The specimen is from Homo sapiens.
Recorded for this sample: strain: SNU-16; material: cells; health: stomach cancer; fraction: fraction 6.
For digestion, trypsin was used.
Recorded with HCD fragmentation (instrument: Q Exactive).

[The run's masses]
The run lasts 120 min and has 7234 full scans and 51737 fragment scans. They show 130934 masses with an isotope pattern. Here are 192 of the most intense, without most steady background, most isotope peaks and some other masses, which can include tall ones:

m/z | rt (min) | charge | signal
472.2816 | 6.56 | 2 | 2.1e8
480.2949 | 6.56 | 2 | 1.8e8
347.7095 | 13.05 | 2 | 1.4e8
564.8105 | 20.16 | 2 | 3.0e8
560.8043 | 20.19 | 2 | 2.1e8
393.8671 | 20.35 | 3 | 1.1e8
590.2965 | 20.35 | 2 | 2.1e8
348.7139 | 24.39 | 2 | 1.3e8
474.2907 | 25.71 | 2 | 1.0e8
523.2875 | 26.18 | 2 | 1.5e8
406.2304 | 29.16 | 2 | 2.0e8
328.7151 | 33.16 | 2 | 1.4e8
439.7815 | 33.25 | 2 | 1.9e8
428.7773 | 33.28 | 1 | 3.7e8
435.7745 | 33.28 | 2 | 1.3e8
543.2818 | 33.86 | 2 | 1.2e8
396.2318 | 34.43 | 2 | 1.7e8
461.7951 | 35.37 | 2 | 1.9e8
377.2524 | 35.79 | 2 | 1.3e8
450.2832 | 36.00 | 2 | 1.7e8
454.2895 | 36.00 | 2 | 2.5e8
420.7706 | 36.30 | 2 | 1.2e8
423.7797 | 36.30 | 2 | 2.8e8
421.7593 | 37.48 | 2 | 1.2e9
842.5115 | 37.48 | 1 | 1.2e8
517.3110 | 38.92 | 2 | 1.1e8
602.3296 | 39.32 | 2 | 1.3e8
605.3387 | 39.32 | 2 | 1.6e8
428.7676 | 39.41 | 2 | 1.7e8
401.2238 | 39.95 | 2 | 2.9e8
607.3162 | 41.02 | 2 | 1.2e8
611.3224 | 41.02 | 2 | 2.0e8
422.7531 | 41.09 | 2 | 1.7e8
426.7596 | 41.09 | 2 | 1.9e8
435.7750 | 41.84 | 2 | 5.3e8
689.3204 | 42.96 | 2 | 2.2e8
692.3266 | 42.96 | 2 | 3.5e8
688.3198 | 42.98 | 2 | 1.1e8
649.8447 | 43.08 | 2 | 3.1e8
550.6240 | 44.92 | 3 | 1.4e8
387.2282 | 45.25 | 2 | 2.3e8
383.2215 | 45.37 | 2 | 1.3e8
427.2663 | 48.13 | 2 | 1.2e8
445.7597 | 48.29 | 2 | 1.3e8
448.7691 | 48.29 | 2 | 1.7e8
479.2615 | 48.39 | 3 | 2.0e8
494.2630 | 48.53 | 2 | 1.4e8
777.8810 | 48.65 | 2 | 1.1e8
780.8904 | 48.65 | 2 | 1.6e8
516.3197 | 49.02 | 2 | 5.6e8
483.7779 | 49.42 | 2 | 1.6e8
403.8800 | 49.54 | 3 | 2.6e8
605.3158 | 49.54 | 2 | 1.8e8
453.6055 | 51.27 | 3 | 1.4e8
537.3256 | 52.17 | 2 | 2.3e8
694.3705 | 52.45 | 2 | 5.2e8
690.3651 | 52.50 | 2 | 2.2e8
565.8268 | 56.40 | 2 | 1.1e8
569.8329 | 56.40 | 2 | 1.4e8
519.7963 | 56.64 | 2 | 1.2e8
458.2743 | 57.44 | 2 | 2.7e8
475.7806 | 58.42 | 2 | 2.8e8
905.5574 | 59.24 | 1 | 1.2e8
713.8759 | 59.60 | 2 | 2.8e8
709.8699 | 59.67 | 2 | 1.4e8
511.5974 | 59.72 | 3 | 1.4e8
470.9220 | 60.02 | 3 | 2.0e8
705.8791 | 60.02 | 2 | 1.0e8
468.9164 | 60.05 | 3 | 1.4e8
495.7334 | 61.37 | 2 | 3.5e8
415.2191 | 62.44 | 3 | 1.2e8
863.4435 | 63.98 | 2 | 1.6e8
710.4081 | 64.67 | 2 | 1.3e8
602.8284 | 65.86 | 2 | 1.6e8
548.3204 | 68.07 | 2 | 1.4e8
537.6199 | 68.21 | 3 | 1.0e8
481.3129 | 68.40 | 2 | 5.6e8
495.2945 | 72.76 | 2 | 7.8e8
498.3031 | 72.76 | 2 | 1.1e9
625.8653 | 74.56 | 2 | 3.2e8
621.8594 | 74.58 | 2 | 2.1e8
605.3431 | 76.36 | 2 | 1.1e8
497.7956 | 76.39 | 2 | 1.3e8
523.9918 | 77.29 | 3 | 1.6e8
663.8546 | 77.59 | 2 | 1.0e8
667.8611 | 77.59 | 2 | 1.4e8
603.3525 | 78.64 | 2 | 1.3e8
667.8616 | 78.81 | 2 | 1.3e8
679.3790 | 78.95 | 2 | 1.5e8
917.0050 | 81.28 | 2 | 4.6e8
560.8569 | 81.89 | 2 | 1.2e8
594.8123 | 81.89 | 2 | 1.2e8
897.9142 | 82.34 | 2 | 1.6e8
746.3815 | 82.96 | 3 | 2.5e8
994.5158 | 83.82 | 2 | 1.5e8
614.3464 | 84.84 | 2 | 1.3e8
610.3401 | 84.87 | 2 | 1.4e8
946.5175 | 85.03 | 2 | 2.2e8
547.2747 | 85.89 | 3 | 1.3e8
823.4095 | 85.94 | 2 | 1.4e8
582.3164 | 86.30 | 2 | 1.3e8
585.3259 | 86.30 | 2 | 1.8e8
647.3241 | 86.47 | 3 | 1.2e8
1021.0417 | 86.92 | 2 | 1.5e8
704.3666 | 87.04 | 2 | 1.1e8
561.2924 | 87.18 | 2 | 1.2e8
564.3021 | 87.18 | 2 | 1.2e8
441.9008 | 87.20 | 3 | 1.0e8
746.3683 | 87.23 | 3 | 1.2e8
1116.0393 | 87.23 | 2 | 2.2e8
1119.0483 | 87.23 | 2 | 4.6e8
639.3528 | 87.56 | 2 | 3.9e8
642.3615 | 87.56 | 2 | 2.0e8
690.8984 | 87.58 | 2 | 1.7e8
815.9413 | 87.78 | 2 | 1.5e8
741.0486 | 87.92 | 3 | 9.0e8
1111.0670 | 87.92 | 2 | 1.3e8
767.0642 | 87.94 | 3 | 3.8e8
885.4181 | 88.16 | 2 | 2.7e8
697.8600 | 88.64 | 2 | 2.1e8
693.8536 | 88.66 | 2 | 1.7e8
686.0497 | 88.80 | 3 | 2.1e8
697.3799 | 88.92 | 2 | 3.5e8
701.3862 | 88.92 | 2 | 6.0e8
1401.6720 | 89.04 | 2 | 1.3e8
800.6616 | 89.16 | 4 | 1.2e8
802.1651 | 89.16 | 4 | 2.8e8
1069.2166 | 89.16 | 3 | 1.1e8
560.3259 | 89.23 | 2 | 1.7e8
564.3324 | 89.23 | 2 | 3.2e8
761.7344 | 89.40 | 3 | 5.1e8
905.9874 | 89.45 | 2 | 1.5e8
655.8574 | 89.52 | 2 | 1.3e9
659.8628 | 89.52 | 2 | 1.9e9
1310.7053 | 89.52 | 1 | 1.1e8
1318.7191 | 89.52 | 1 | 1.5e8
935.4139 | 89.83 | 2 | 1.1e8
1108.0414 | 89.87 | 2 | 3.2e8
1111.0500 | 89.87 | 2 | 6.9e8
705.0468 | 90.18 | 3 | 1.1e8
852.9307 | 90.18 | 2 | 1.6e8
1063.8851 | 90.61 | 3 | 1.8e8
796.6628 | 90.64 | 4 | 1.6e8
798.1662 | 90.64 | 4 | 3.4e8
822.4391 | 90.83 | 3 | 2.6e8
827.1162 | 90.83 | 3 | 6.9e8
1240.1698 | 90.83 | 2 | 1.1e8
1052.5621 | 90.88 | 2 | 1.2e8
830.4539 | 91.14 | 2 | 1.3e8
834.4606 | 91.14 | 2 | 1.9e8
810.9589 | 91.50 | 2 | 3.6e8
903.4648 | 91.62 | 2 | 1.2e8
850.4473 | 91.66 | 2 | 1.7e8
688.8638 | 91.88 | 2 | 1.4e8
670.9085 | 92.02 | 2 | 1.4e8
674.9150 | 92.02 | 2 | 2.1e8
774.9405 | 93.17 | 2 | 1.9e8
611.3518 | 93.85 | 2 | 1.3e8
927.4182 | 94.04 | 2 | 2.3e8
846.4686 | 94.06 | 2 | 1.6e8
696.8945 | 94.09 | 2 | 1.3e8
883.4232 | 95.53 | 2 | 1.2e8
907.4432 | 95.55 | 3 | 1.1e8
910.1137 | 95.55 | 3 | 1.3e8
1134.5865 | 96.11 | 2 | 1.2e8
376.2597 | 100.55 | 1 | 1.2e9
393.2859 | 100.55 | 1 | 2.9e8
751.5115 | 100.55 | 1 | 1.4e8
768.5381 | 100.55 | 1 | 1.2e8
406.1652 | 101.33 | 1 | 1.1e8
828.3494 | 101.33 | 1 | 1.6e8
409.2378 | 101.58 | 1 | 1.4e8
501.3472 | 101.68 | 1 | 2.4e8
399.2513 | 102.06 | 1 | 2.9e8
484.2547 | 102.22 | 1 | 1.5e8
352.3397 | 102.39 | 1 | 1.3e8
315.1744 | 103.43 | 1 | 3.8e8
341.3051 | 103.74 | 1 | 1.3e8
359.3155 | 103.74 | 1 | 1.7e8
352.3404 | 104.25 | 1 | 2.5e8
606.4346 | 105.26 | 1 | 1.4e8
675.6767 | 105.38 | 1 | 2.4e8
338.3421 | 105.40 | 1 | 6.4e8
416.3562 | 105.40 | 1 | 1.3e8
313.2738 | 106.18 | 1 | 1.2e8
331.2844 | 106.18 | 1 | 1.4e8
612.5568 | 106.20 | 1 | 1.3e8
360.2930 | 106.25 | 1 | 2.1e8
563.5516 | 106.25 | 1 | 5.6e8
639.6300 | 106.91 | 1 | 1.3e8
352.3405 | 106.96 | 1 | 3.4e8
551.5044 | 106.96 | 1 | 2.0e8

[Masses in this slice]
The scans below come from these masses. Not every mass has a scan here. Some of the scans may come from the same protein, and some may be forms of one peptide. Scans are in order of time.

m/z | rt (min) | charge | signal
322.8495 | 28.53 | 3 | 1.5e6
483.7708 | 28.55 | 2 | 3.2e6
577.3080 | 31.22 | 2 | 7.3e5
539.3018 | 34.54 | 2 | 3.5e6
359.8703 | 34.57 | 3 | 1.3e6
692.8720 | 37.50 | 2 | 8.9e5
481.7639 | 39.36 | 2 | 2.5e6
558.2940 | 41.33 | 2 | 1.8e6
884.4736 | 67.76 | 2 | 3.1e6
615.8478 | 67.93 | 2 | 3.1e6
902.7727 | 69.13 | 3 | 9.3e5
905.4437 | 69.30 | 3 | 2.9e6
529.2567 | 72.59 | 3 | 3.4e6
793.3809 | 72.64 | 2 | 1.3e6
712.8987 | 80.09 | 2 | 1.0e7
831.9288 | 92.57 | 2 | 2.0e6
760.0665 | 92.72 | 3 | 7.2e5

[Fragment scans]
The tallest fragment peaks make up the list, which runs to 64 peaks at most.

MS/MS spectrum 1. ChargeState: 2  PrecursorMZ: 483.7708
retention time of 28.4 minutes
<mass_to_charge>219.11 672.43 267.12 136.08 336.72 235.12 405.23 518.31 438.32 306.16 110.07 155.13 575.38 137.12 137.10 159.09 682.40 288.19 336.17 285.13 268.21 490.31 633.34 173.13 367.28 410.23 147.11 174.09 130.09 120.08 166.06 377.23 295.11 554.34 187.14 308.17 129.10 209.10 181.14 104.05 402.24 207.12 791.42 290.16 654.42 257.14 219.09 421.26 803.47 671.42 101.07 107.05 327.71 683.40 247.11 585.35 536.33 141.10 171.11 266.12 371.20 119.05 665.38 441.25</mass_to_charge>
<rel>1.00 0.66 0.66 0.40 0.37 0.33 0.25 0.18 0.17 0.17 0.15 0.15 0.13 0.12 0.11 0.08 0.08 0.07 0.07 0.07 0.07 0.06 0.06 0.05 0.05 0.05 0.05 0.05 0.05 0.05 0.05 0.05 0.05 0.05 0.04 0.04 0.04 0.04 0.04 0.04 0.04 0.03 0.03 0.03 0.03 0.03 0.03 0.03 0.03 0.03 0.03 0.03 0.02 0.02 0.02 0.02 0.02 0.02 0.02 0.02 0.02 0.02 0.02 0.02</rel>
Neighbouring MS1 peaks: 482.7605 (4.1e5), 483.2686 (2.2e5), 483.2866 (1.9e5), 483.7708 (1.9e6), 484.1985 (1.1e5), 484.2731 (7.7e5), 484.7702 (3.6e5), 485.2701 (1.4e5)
Best match: YMPHAVLK[Label:13C(6)15N(2)] 99%
Peak assignments: {"imm M": 104.05, "imm H": 110.07, "imm Y": 136.08, "y1-H2O+": 137.12, "y1+": 155.13, "internal-AV": 171.11, "internal-PH-CO": 207.12, "internal-HA": 209.10, "internal-PH": 235.12, "a2+": 267.12, "y2+": 268.21, "y5++": 288.19, "b2+": 295.11, "internal-PHA": 306.16, "internal-HAV": 308.17, "y6++": 336.72, "y3+": 367.28, "y7++": 402.24, "internal-PHAV": 405.23, "internal-HAVL": 421.26, "y4+": 438.32, "internal-PHAVL": 518.31, "y5+": 575.38, "y6+": 672.43, "y7+": 803.47}

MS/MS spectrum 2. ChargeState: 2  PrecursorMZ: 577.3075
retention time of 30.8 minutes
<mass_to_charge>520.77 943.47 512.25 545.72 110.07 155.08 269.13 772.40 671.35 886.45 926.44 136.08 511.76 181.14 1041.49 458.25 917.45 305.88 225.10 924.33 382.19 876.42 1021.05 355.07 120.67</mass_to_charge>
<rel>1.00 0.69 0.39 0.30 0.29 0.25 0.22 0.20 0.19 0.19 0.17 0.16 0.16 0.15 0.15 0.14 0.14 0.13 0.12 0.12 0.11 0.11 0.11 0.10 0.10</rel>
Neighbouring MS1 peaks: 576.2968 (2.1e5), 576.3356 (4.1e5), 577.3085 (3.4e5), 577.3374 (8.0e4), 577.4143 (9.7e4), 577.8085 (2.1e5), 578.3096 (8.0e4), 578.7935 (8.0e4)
Best match: LPGNTNVNYR[Label:13C(6)] 99%
Peak assignments: {"imm Y": 136.08, "internal-PG": 155.08, "y1+": 181.14, "internal-PGN": 269.13, "y3+": 458.25, "y9-H2O++": 511.76, "y9-NH3++": 512.25, "y9++": 520.77, "y5+": 671.35, "y6+": 772.40, "y7+": 886.45, "y8-NH3+": 926.44, "y8+": 943.47}

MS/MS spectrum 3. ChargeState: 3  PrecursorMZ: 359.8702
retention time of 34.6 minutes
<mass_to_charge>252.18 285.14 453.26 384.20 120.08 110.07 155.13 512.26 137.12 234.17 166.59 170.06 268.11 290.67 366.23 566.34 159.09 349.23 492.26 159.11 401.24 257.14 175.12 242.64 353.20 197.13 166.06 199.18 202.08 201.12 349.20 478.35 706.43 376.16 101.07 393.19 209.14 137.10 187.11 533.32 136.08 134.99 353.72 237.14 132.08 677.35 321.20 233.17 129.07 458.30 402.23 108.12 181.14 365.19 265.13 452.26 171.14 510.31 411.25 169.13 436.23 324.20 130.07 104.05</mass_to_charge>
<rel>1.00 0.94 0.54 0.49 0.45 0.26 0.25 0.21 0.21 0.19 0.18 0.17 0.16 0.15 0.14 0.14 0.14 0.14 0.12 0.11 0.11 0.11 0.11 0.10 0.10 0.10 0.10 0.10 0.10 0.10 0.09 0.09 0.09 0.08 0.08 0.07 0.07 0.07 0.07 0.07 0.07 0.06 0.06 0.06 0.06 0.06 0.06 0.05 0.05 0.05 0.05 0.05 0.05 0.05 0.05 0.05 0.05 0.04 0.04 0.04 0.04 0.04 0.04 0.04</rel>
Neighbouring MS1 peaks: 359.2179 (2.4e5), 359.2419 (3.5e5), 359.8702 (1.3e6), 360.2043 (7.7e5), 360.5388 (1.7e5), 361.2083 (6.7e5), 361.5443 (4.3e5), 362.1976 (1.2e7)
Best match: FHVQLSNPK[Label:13C(6)15N(2)] 99%
Peak assignments: {"imm Q": 101.07, "imm H": 110.07, "imm F": 120.08, "y1-H2O+": 137.12, "y1+": 155.13, "internal-SN": 202.08, "internal-HV-CO": 209.14, "y2-H2O+": 234.17, "internal-HV": 237.14, "y2+": 252.18, "a2+": 257.14, "b2+": 285.14, "y3-NH3+": 349.20, "internal-HVQ": 365.19, "y3+": 366.23, "b3+": 384.20, "y4-NH3+": 436.23, "y4+": 453.26, "b4+": 512.26, "y5+": 566.34}

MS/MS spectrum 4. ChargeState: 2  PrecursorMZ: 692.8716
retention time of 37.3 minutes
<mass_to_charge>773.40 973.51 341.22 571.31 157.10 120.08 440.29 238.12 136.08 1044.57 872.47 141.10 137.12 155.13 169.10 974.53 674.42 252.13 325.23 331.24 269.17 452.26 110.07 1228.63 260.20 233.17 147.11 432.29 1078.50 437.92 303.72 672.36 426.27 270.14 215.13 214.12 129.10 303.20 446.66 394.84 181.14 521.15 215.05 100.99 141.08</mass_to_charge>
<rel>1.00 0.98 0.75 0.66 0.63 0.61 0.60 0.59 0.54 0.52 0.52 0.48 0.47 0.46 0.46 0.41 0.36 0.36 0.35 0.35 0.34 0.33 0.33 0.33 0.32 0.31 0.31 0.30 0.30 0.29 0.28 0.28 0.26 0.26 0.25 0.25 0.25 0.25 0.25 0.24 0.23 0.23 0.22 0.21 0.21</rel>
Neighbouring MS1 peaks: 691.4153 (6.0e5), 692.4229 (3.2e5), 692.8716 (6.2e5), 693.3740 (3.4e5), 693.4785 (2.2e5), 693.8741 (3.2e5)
Best match: VGSPATVTFQQNK[Label:13C(6)15N(2)] 99%
Peak assignments: {"imm F": 120.08, "a2+": 129.10, "y1-H2O+": 137.12, "y1+": 155.13, "b2+": 157.10, "internal-PAT-H2O": 252.13, "y2+": 269.17, "internal-PAT": 270.14, "y10++": 571.31, "y5+": 672.36, "y6+": 773.40, "y7+": 872.47, "y8+": 973.51, "y9+": 1044.57, "y11+": 1228.63}

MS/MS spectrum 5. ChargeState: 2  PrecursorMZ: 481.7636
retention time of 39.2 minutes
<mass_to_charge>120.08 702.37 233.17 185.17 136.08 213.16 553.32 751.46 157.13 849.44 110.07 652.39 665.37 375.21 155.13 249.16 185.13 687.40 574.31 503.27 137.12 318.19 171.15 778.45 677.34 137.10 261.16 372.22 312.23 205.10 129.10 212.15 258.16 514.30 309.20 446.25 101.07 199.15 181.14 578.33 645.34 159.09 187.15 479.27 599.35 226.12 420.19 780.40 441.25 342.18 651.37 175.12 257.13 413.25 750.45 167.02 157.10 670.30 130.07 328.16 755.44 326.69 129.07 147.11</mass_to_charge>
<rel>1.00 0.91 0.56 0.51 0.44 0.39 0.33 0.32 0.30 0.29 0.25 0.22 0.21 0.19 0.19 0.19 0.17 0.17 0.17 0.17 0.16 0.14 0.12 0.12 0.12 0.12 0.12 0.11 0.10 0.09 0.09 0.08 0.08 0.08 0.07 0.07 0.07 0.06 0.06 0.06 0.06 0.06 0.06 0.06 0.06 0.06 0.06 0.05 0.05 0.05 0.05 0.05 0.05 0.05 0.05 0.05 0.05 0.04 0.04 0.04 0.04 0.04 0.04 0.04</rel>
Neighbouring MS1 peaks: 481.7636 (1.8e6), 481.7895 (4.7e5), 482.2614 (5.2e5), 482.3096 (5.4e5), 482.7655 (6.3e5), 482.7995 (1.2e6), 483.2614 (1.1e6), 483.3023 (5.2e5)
Best match: IFGAAGAGYK[Label:13C(6)15N(2)] 99%
Peak assignments: {"internal-GA-CO": 101.07, "imm F": 120.08, "internal-GA": 129.07, "imm Y": 136.08, "y1-H2O+": 137.12, "y1+": 155.13, "internal-FG": 205.10, "a2+": 233.17, "internal-GAAG": 257.13, "b2+": 261.16, "y2+": 318.19, "y3+": 375.21, "y4+": 446.25, "y5+": 503.27, "y6+": 574.31, "b8+": 645.34, "y8+": 702.37, "y9+": 849.44}

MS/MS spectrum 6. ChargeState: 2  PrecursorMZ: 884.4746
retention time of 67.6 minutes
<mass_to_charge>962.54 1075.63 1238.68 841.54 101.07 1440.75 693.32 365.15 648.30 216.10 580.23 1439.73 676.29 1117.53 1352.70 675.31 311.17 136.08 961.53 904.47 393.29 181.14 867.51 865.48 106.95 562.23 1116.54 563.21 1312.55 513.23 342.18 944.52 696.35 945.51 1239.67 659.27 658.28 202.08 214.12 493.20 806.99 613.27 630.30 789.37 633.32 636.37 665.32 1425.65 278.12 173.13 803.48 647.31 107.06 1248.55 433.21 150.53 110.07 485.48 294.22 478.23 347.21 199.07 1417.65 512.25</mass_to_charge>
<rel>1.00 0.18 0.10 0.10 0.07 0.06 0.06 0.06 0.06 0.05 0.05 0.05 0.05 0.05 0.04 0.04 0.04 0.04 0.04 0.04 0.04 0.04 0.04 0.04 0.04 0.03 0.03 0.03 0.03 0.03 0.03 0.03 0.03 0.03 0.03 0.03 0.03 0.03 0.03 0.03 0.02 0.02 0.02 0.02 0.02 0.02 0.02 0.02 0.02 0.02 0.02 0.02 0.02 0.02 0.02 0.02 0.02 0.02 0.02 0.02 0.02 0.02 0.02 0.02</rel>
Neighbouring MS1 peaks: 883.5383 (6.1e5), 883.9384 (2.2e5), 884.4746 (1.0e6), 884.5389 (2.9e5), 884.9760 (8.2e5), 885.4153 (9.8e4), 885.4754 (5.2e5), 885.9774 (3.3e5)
Best match: ISQSNYIPTQQDVLR[Label:13C(6)] 99%
Peak assignments: {"imm Q": 101.07, "imm Y": 136.08, "a2+": 173.13, "y1+": 181.14, "internal-SN": 202.08, "internal-SQ": 216.10, "internal-NY": 278.12, "y2+": 294.22, "b3-H2O+": 311.17, "internal-SNY": 365.15, "y3+": 393.29, "internal-SNYI": 478.23, "internal-QSNY": 493.20, "b5-H2O+": 512.25, "b5-NH3+": 513.23, "y5+": 636.37, "b6-H2O+": 675.31, "b6-NH3+": 676.29, "b6+": 693.32, "b7-NH3+": 789.37, "y7+": 865.48, "y8-H2O+": 944.52, "y8-NH3+": 945.51, "y8+": 962.54, "y9+": 1075.63, "y10+": 1238.68, "y11+": 1352.70}

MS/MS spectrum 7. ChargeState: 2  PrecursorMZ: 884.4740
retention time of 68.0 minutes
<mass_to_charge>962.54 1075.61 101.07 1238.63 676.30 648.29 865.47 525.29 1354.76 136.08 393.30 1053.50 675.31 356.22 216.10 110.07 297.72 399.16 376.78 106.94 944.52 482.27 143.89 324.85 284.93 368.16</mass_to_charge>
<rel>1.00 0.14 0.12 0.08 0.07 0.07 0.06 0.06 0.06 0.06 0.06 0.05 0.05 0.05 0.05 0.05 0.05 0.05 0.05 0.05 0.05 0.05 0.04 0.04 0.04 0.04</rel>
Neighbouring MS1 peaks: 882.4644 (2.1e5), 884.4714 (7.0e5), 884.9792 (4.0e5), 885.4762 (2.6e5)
The same precursor as scan 6 and at about the same time. Shared peaks include scan 6's y3+, y7+, y8+ and y9+.
Best match: ISQSNYIPTQQDVLR[Label:13C(6)] 90%
Peak assignments: {"imm Q": 101.07, "imm Y": 136.08, "internal-SQ": 216.10, "y3+": 393.30, "b6-H2O+": 675.31, "b6-NH3+": 676.30, "y7+": 865.47, "y8-H2O+": 944.52, "y8+": 962.54, "y9+": 1075.61}

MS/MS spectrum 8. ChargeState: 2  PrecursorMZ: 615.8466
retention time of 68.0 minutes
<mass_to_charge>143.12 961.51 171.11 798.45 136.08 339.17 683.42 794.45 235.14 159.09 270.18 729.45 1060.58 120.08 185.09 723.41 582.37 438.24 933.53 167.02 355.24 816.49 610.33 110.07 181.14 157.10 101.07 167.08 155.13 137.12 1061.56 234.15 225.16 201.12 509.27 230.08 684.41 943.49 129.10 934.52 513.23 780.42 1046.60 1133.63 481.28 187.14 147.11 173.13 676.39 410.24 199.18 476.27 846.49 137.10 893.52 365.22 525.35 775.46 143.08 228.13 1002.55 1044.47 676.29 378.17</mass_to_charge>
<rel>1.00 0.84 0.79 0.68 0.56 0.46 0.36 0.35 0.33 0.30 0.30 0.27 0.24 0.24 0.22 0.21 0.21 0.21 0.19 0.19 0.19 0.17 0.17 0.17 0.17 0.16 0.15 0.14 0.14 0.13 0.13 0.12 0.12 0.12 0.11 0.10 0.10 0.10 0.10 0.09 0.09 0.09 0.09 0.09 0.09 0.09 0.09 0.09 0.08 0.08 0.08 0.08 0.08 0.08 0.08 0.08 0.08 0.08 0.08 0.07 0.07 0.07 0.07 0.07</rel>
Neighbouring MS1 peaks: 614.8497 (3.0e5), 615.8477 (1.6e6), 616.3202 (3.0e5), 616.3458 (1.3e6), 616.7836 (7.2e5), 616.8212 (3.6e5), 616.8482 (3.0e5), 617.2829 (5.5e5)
Best match: GIVYDTGGLSIK[Label:13C(6)15N(2)] 99%
Peak assignments: {"imm Y": 136.08, "y1-H2O+": 137.12, "a2+": 143.12, "y1+": 155.13, "b2+": 171.11, "internal-LS-CO": 173.13, "internal-LS": 201.12, "internal-GGL": 228.13, "b3+": 270.18, "y3+": 355.24, "internal-VYD": 378.17, "y5+": 525.35, "y6+": 582.37, "y7+": 683.42, "y8+": 798.45, "y9-H2O+": 943.49, "y9+": 961.51, "y10+": 1060.58}

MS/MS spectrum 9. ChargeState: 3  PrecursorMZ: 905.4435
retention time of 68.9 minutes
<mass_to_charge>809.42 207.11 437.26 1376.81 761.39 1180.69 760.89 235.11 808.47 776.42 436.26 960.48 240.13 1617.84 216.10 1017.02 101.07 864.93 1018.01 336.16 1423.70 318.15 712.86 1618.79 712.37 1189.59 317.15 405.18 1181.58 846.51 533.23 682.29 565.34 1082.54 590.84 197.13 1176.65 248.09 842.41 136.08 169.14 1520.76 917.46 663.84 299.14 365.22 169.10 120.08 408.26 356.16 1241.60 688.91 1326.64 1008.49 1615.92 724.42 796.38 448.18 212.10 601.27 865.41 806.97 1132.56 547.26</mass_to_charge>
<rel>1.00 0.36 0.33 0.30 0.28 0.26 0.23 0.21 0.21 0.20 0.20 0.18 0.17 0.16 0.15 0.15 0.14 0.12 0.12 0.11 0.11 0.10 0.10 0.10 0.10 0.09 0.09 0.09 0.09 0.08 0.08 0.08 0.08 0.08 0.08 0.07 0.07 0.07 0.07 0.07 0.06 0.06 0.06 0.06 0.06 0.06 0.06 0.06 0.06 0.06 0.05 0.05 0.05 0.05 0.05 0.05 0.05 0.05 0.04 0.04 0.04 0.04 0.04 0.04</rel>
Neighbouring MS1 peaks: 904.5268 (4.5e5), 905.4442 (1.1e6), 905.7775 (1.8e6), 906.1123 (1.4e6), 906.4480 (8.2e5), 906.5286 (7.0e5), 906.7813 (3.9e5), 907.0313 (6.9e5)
Best match: SFTSQMLSSQPPPHGDLGAPQNPNAK[Label:13C(6)15N(2)] 90%
Peak assignments: {"imm Q": 101.07, "imm F": 120.08, "internal-AP": 169.10, "a2+": 207.11, "internal-NP": 212.10, "internal-SQ": 216.10, "b2+": 235.11, "internal-TSQ-H2O": 299.14, "internal-TSQ": 317.15, "b3-H2O+": 318.15, "b3+": 336.16, "b4-H2O+": 405.18, "y4+": 437.26, "internal-TSQM": 448.18, "b5-H2O+": 533.23, "internal-PPPHGD": 601.27, "y13++": 663.84, "b6+": 682.29, "y14++": 712.37, "y14++ isotope": 712.86, "y15++": 760.89, "y15++ isotope": 761.39, "y7+": 776.42, "y16++": 809.42, "y17-NH3++": 864.93, "y19++": 960.48, "y20-NH3++": 1008.49, "y20++": 1017.02, "y21++": 1082.54, "y23-NH3++": 1181.58, "y12+": 1189.59, "y14+": 1423.70, "y15+": 1520.76, "y16+": 1617.84}

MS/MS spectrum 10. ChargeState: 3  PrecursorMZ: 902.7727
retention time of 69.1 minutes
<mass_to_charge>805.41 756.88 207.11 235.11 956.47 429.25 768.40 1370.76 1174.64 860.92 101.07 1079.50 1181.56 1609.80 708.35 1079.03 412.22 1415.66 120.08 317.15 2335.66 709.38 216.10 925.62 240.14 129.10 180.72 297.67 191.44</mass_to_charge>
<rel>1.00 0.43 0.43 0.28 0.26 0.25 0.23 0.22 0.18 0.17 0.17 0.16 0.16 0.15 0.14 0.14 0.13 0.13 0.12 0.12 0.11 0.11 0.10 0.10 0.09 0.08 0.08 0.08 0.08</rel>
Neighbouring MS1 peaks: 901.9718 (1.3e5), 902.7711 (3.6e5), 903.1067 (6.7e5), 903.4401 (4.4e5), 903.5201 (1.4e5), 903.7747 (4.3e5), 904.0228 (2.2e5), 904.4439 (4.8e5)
Relative to scan 9, this peptide measures about 8.01 Da lighter. Recurring here: that scan's b2+. Shifted by that mass, divided by the ion's charge: scan 9's y4+ to 429.25, y7+ to 768.40, y14++ to 708.35, y15++ to 756.88, y16+ to 1609.80.
Best match: SFTSQMLSSQPPPHGDLGAPQNPNAK 90%
Peak assignments: {"imm Q": 101.07, "imm F": 120.08, "y1-H2O+": 129.10, "a2+": 207.11, "internal-SQ": 216.10, "b2+": 235.11, "internal-TSQ": 317.15, "y4-NH3+": 412.22, "y4+": 429.25, "y14++": 708.35, "y15++": 756.88, "y7+": 768.40, "y16++": 805.41, "y17-NH3++": 860.92, "y19++": 956.47, "y16+": 1609.80}

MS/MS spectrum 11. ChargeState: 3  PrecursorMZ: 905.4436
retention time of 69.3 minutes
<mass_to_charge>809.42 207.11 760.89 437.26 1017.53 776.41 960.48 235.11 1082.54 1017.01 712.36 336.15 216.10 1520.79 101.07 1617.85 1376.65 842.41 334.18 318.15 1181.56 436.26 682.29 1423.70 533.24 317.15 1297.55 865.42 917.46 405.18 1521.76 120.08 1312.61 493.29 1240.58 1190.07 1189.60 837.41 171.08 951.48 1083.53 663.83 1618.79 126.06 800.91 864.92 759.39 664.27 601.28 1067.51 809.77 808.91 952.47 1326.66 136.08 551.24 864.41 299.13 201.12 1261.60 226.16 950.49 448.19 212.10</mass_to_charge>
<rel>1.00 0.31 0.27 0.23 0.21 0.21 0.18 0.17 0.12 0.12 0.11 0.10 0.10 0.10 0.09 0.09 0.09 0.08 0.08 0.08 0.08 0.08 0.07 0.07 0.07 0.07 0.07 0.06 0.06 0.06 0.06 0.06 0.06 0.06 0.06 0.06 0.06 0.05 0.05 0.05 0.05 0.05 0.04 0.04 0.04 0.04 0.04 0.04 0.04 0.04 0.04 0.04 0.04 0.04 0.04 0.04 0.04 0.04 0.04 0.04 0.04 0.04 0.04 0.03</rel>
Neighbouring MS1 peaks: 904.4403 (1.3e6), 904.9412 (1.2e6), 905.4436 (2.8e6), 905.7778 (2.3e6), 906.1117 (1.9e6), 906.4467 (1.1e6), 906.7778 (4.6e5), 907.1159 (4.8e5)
The same precursor as scan 9 and at about the same time. Recurring here: scan 9's y14++, y15+, y15++, y16+, y16++, y19++, y20++ and y21++.
Best match: SFTSQMLSSQPPPHGDLGAPQNPNAK[Label:13C(6)15N(2)] 99%
Peak assignments: {"imm Q": 101.07, "imm F": 120.08, "internal-LS": 201.12, "a2+": 207.11, "internal-NP": 212.10, "internal-SQ": 216.10, "y2+": 226.16, "b2+": 235.11, "internal-TSQ-H2O": 299.13, "internal-TSQ": 317.15, "b3-H2O+": 318.15, "b3+": 336.15, "b4-H2O+": 405.18, "y4+": 437.26, "internal-TSQM": 448.19, "b5-H2O+": 533.24, "b5+": 551.24, "internal-PPPHGD": 601.28, "y13++": 663.83, "b6-H2O+": 664.27, "b6+": 682.29, "y14++": 712.36, "y7-NH3+": 759.39, "y15++": 760.89, "y7+": 776.41, "y16-NH3++": 800.91, "y16++": 809.42, "b8-H2O+": 864.41, "y17-NH3++": 864.92, "y19-H2O++": 951.48, "y19++": 960.48, "y20++": 1017.01, "y21++": 1082.54, "y23-NH3++": 1181.56, "y12+": 1189.60, "y23++": 1190.07, "y13+": 1326.66, "y14+": 1423.70, "y15+": 1520.79, "y16+": 1617.85}

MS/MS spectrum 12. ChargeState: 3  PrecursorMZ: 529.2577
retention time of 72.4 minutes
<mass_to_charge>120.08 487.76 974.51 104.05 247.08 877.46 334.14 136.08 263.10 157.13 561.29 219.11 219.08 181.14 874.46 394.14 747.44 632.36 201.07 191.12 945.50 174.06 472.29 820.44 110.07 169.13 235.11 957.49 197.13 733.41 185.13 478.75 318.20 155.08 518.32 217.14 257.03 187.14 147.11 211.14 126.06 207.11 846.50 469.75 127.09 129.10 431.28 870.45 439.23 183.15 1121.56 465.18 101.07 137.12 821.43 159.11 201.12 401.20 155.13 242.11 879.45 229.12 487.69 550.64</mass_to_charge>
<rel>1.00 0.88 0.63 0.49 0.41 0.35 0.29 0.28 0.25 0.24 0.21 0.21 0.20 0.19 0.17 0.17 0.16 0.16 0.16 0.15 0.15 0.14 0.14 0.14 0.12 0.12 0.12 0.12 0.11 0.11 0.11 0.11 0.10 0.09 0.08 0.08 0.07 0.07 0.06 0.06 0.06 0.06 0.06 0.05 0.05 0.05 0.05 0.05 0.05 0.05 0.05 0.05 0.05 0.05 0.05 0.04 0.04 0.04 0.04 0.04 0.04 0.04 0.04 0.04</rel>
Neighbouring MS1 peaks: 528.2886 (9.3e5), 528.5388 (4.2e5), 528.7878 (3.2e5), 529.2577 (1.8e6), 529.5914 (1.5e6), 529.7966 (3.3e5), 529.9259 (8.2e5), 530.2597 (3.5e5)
Best match: MDFAFPGSTNSLHR[Label:13C(6)] 99%
Peak assignments: {"imm M": 104.05, "imm H": 110.07, "imm F": 120.08, "internal-PG-CO": 127.09, "internal-PG": 155.08, "y1+": 181.14, "internal-FA-CO": 191.12, "internal-SL": 201.12, "a2+": 219.08, "internal-FA": 219.11, "internal-DF-CO": 235.11, "internal-PGS": 242.11, "b2+": 247.08, "internal-DF": 263.10, "y2+": 318.20, "internal-DFA": 334.14, "b3+": 394.14, "y3+": 431.28, "y8++": 439.23, "b4+": 465.18, "y9++": 487.76, "y4+": 518.32, "y10++": 561.29, "y5+": 632.36, "y6+": 733.41, "y7+": 820.44, "y8+": 877.46, "y9-NH3+": 957.49, "y9+": 974.51}

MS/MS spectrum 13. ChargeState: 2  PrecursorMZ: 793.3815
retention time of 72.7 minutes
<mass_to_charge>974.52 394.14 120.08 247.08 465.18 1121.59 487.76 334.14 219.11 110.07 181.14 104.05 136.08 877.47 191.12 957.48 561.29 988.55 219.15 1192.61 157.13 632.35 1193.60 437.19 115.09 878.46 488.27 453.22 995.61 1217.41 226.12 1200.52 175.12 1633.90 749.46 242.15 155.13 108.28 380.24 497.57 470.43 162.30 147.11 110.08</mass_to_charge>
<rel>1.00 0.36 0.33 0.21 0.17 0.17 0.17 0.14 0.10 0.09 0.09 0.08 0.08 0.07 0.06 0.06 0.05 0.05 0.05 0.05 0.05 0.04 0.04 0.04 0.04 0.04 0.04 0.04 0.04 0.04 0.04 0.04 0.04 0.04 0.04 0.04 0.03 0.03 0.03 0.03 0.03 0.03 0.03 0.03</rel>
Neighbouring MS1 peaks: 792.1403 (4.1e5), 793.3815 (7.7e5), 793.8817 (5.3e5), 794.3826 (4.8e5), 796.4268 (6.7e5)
The same neutral mass as scan 12, in a different charge state and at about the same time. The peaks in common include scan 12's b3+, b4+, y1+, y5+, y8+, y9+, y9++ and y10++.
Best match: MDFAFPGSTNSLHR[Label:13C(6)] 99%
Peak assignments: {"imm M": 104.05, "imm H": 110.07, "imm F": 120.08, "y1+": 181.14, "internal-FA-CO": 191.12, "internal-FA": 219.11, "b2+": 247.08, "internal-DFA": 334.14, "b3+": 394.14, "a4+": 437.19, "b4+": 465.18, "y9++": 487.76, "y10++": 561.29, "y5+": 632.35, "y8+": 877.47, "y9-NH3+": 957.48, "y9+": 974.52, "y10+": 1121.59, "y11+": 1192.61}

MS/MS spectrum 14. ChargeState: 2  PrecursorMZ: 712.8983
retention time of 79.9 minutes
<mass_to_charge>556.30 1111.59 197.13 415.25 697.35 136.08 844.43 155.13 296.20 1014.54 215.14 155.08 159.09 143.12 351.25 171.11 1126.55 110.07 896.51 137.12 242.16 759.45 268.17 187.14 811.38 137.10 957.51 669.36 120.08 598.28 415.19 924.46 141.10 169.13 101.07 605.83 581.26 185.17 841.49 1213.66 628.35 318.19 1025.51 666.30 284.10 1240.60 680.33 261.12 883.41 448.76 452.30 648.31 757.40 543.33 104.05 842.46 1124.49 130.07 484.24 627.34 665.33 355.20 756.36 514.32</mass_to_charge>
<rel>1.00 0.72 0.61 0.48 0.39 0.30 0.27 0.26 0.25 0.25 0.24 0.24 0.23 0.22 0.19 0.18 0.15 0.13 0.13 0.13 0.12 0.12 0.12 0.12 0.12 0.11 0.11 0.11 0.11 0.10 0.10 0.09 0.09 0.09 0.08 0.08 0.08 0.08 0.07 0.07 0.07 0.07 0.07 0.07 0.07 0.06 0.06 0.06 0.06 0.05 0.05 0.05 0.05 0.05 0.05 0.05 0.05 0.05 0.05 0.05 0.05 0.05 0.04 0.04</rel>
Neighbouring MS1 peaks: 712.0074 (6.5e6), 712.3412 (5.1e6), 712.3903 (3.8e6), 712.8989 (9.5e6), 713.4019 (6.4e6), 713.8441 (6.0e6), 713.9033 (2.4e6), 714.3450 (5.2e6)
Best match: LTVPGLSENVPYK[Label:13C(6)15N(2)] 99%
Peak assignments: {"imm Y": 136.08, "y1-H2O+": 137.12, "internal-GL-CO": 143.12, "internal-PG": 155.08, "y1+": 155.13, "internal-GL": 171.11, "a2+": 187.14, "b2-H2O+": 197.13, "b2+": 215.14, "internal-PY": 261.12, "internal-PGL": 268.17, "b3-H2O+": 296.20, "y2+": 318.19, "internal-TVPG": 355.20, "y3+": 415.25, "internal-PGLSE": 484.24, "y4+": 514.32, "y10++": 556.30, "internal-PGLSEN": 598.28, "y11++": 605.83, "y5+": 628.35, "y6+": 757.40, "y7+": 844.43, "y8+": 957.51, "y9+": 1014.54, "y10+": 1111.59}

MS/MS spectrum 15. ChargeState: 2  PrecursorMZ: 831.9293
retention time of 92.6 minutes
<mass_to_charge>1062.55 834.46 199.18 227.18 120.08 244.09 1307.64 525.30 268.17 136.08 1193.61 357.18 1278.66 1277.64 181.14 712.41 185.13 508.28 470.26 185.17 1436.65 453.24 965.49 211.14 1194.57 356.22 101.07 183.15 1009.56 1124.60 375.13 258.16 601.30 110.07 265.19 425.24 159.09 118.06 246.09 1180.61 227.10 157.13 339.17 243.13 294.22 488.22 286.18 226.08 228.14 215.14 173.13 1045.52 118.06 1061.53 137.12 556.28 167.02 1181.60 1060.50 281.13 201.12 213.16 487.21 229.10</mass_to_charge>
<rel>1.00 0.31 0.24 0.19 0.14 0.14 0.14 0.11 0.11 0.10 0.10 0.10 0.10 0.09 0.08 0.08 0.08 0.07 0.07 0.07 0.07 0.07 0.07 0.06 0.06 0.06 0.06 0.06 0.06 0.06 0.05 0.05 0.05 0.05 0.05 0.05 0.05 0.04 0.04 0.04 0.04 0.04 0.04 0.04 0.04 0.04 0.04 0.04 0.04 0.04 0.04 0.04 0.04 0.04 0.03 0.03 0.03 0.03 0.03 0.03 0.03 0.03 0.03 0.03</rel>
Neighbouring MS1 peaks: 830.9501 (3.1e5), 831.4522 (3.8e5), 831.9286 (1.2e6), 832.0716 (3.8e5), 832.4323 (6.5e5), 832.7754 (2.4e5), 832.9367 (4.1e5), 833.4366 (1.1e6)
Best match: LLENMPMPWEQIR[Label:13C(6)] 99%
Peak assignments: {"imm Q": 101.07, "imm W": 159.09, "y1+": 181.14, "a2+": 199.18, "internal-LE-CO": 215.14, "internal-EN-H2O": 226.08, "b2+": 227.18, "internal-MP": 229.10, "internal-LE": 243.13, "internal-EN": 244.09, "internal-NM": 246.09, "y2+": 294.22, "internal-LEN-H2O": 339.17, "b3+": 356.22, "internal-LEN": 357.18, "internal-ENM": 375.13, "b4-NH3+": 453.24, "b4+": 470.26, "internal-LENM": 488.22, "b5+": 601.30, "y6+": 834.46, "y7+": 965.49, "y8-NH3+": 1045.52, "y8+": 1062.55, "y9+": 1193.61, "y10+": 1307.64}

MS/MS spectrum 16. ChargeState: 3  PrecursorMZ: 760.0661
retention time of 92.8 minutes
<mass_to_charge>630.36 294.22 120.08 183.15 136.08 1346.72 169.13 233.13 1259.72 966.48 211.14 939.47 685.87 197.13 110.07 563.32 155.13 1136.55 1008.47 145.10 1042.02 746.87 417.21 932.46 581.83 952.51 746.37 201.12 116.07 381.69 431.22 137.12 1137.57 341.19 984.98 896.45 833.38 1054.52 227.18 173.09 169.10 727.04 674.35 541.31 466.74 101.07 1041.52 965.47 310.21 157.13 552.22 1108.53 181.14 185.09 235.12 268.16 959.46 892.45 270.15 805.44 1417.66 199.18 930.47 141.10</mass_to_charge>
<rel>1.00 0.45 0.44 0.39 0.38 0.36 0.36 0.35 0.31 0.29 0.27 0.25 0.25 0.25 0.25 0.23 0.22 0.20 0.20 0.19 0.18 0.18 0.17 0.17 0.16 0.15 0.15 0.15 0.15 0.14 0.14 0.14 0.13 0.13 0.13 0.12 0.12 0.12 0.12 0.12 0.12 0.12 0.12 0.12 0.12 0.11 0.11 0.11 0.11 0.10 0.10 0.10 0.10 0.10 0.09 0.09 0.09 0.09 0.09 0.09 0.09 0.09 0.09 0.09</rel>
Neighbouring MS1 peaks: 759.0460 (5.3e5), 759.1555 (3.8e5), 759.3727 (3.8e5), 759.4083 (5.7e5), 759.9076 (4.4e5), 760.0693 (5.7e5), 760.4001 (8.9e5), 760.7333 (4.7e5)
Best match: VPLADMPHAPIGLYFDTVADK[Label:13C(6)15N(2)] 99%
Peak assignments: {"imm H": 110.07, "imm F": 120.08, "imm Y": 136.08, "y1-H2O+": 137.12, "y1+": 155.13, "a2+": 169.13, "b2+": 197.13, "internal-PIG": 268.16, "y2+": 270.15, "b3+": 310.21, "y3+": 341.19, "b8++": 431.22, "b9++": 466.74, "y5+": 541.31, "y20+++": 727.04, "b9+": 932.46, "y8+": 966.48, "y18++": 984.98, "y19++": 1041.52, "y19++ isotope": 1042.02, "y12+": 1346.72}

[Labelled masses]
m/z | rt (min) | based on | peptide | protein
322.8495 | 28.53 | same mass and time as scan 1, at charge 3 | YMPHAVLK[Label:13C(6)15N(2)] | PRPF8
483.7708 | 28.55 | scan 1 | YMPHAVLK[Label:13C(6)15N(2)] | PRPF8
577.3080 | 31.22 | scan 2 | LPGNTNVNYR[Label:13C(6)] | BPTF
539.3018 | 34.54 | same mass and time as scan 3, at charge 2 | FHVQLSNPK[Label:13C(6)15N(2)] | ITGB4
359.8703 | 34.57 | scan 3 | FHVQLSNPK[Label:13C(6)15N(2)] | ITGB4
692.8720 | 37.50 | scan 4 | VGSPATVTFQQNK[Label:13C(6)15N(2)] | BPTF
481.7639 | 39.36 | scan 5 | IFGAAGAGYK[Label:13C(6)15N(2)] | INPP1
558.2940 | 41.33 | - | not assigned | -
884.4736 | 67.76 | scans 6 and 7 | ISQSNYIPTQQDVLR[Label:13C(6)] | GNAI3
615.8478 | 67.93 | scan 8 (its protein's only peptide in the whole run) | GIVYDTGGLSIK[Label:13C(6)15N(2)] | NPEPL1 (rests on one peptide)
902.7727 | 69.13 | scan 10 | SFTSQMLSSQPPPHGDLGAPQNPNAK | ITGB4
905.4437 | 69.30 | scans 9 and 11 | SFTSQMLSSQPPPHGDLGAPQNPNAK[Label:13C(6)15N(2)] | ITGB4
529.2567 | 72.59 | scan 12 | MDFAFPGSTNSLHR[Label:13C(6)] | ITGB4
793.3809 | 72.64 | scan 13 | MDFAFPGSTNSLHR[Label:13C(6)] | ITGB4
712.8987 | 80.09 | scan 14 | LTVPGLSENVPYK[Label:13C(6)15N(2)] | ITGB4
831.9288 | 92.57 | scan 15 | LLENMPMPWEQIR[Label:13C(6)] | PRPF8
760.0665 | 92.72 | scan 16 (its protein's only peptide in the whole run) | VPLADMPHAPIGLYFDTVADK[Label:13C(6)15N(2)] | DUSP14 (rests on one peptide)

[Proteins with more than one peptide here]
- Scans 1 and 15: 2 peptides of Pre-mRNA-processing-splicing factor 8 (PRPF8, Q6P2Q9). These scans cover residues 94-114 of its 2335 residues.
- Scans 2 and 4: 2 peptides of Nucleosome-remodeling factor subunit BPTF (BPTF, Q12830). These scans cover residues 1049-1058 and 2096-2108 of its 3046 residues.
- Scans 3, 9, 10, 11, 12, 13 and 14: 4 peptides of Integrin beta-4 (ITGB4, P16144). These scans cover residues 1079-1087, 1111-1136, 1447-1460 and 1701-1713 of its 1822 residues.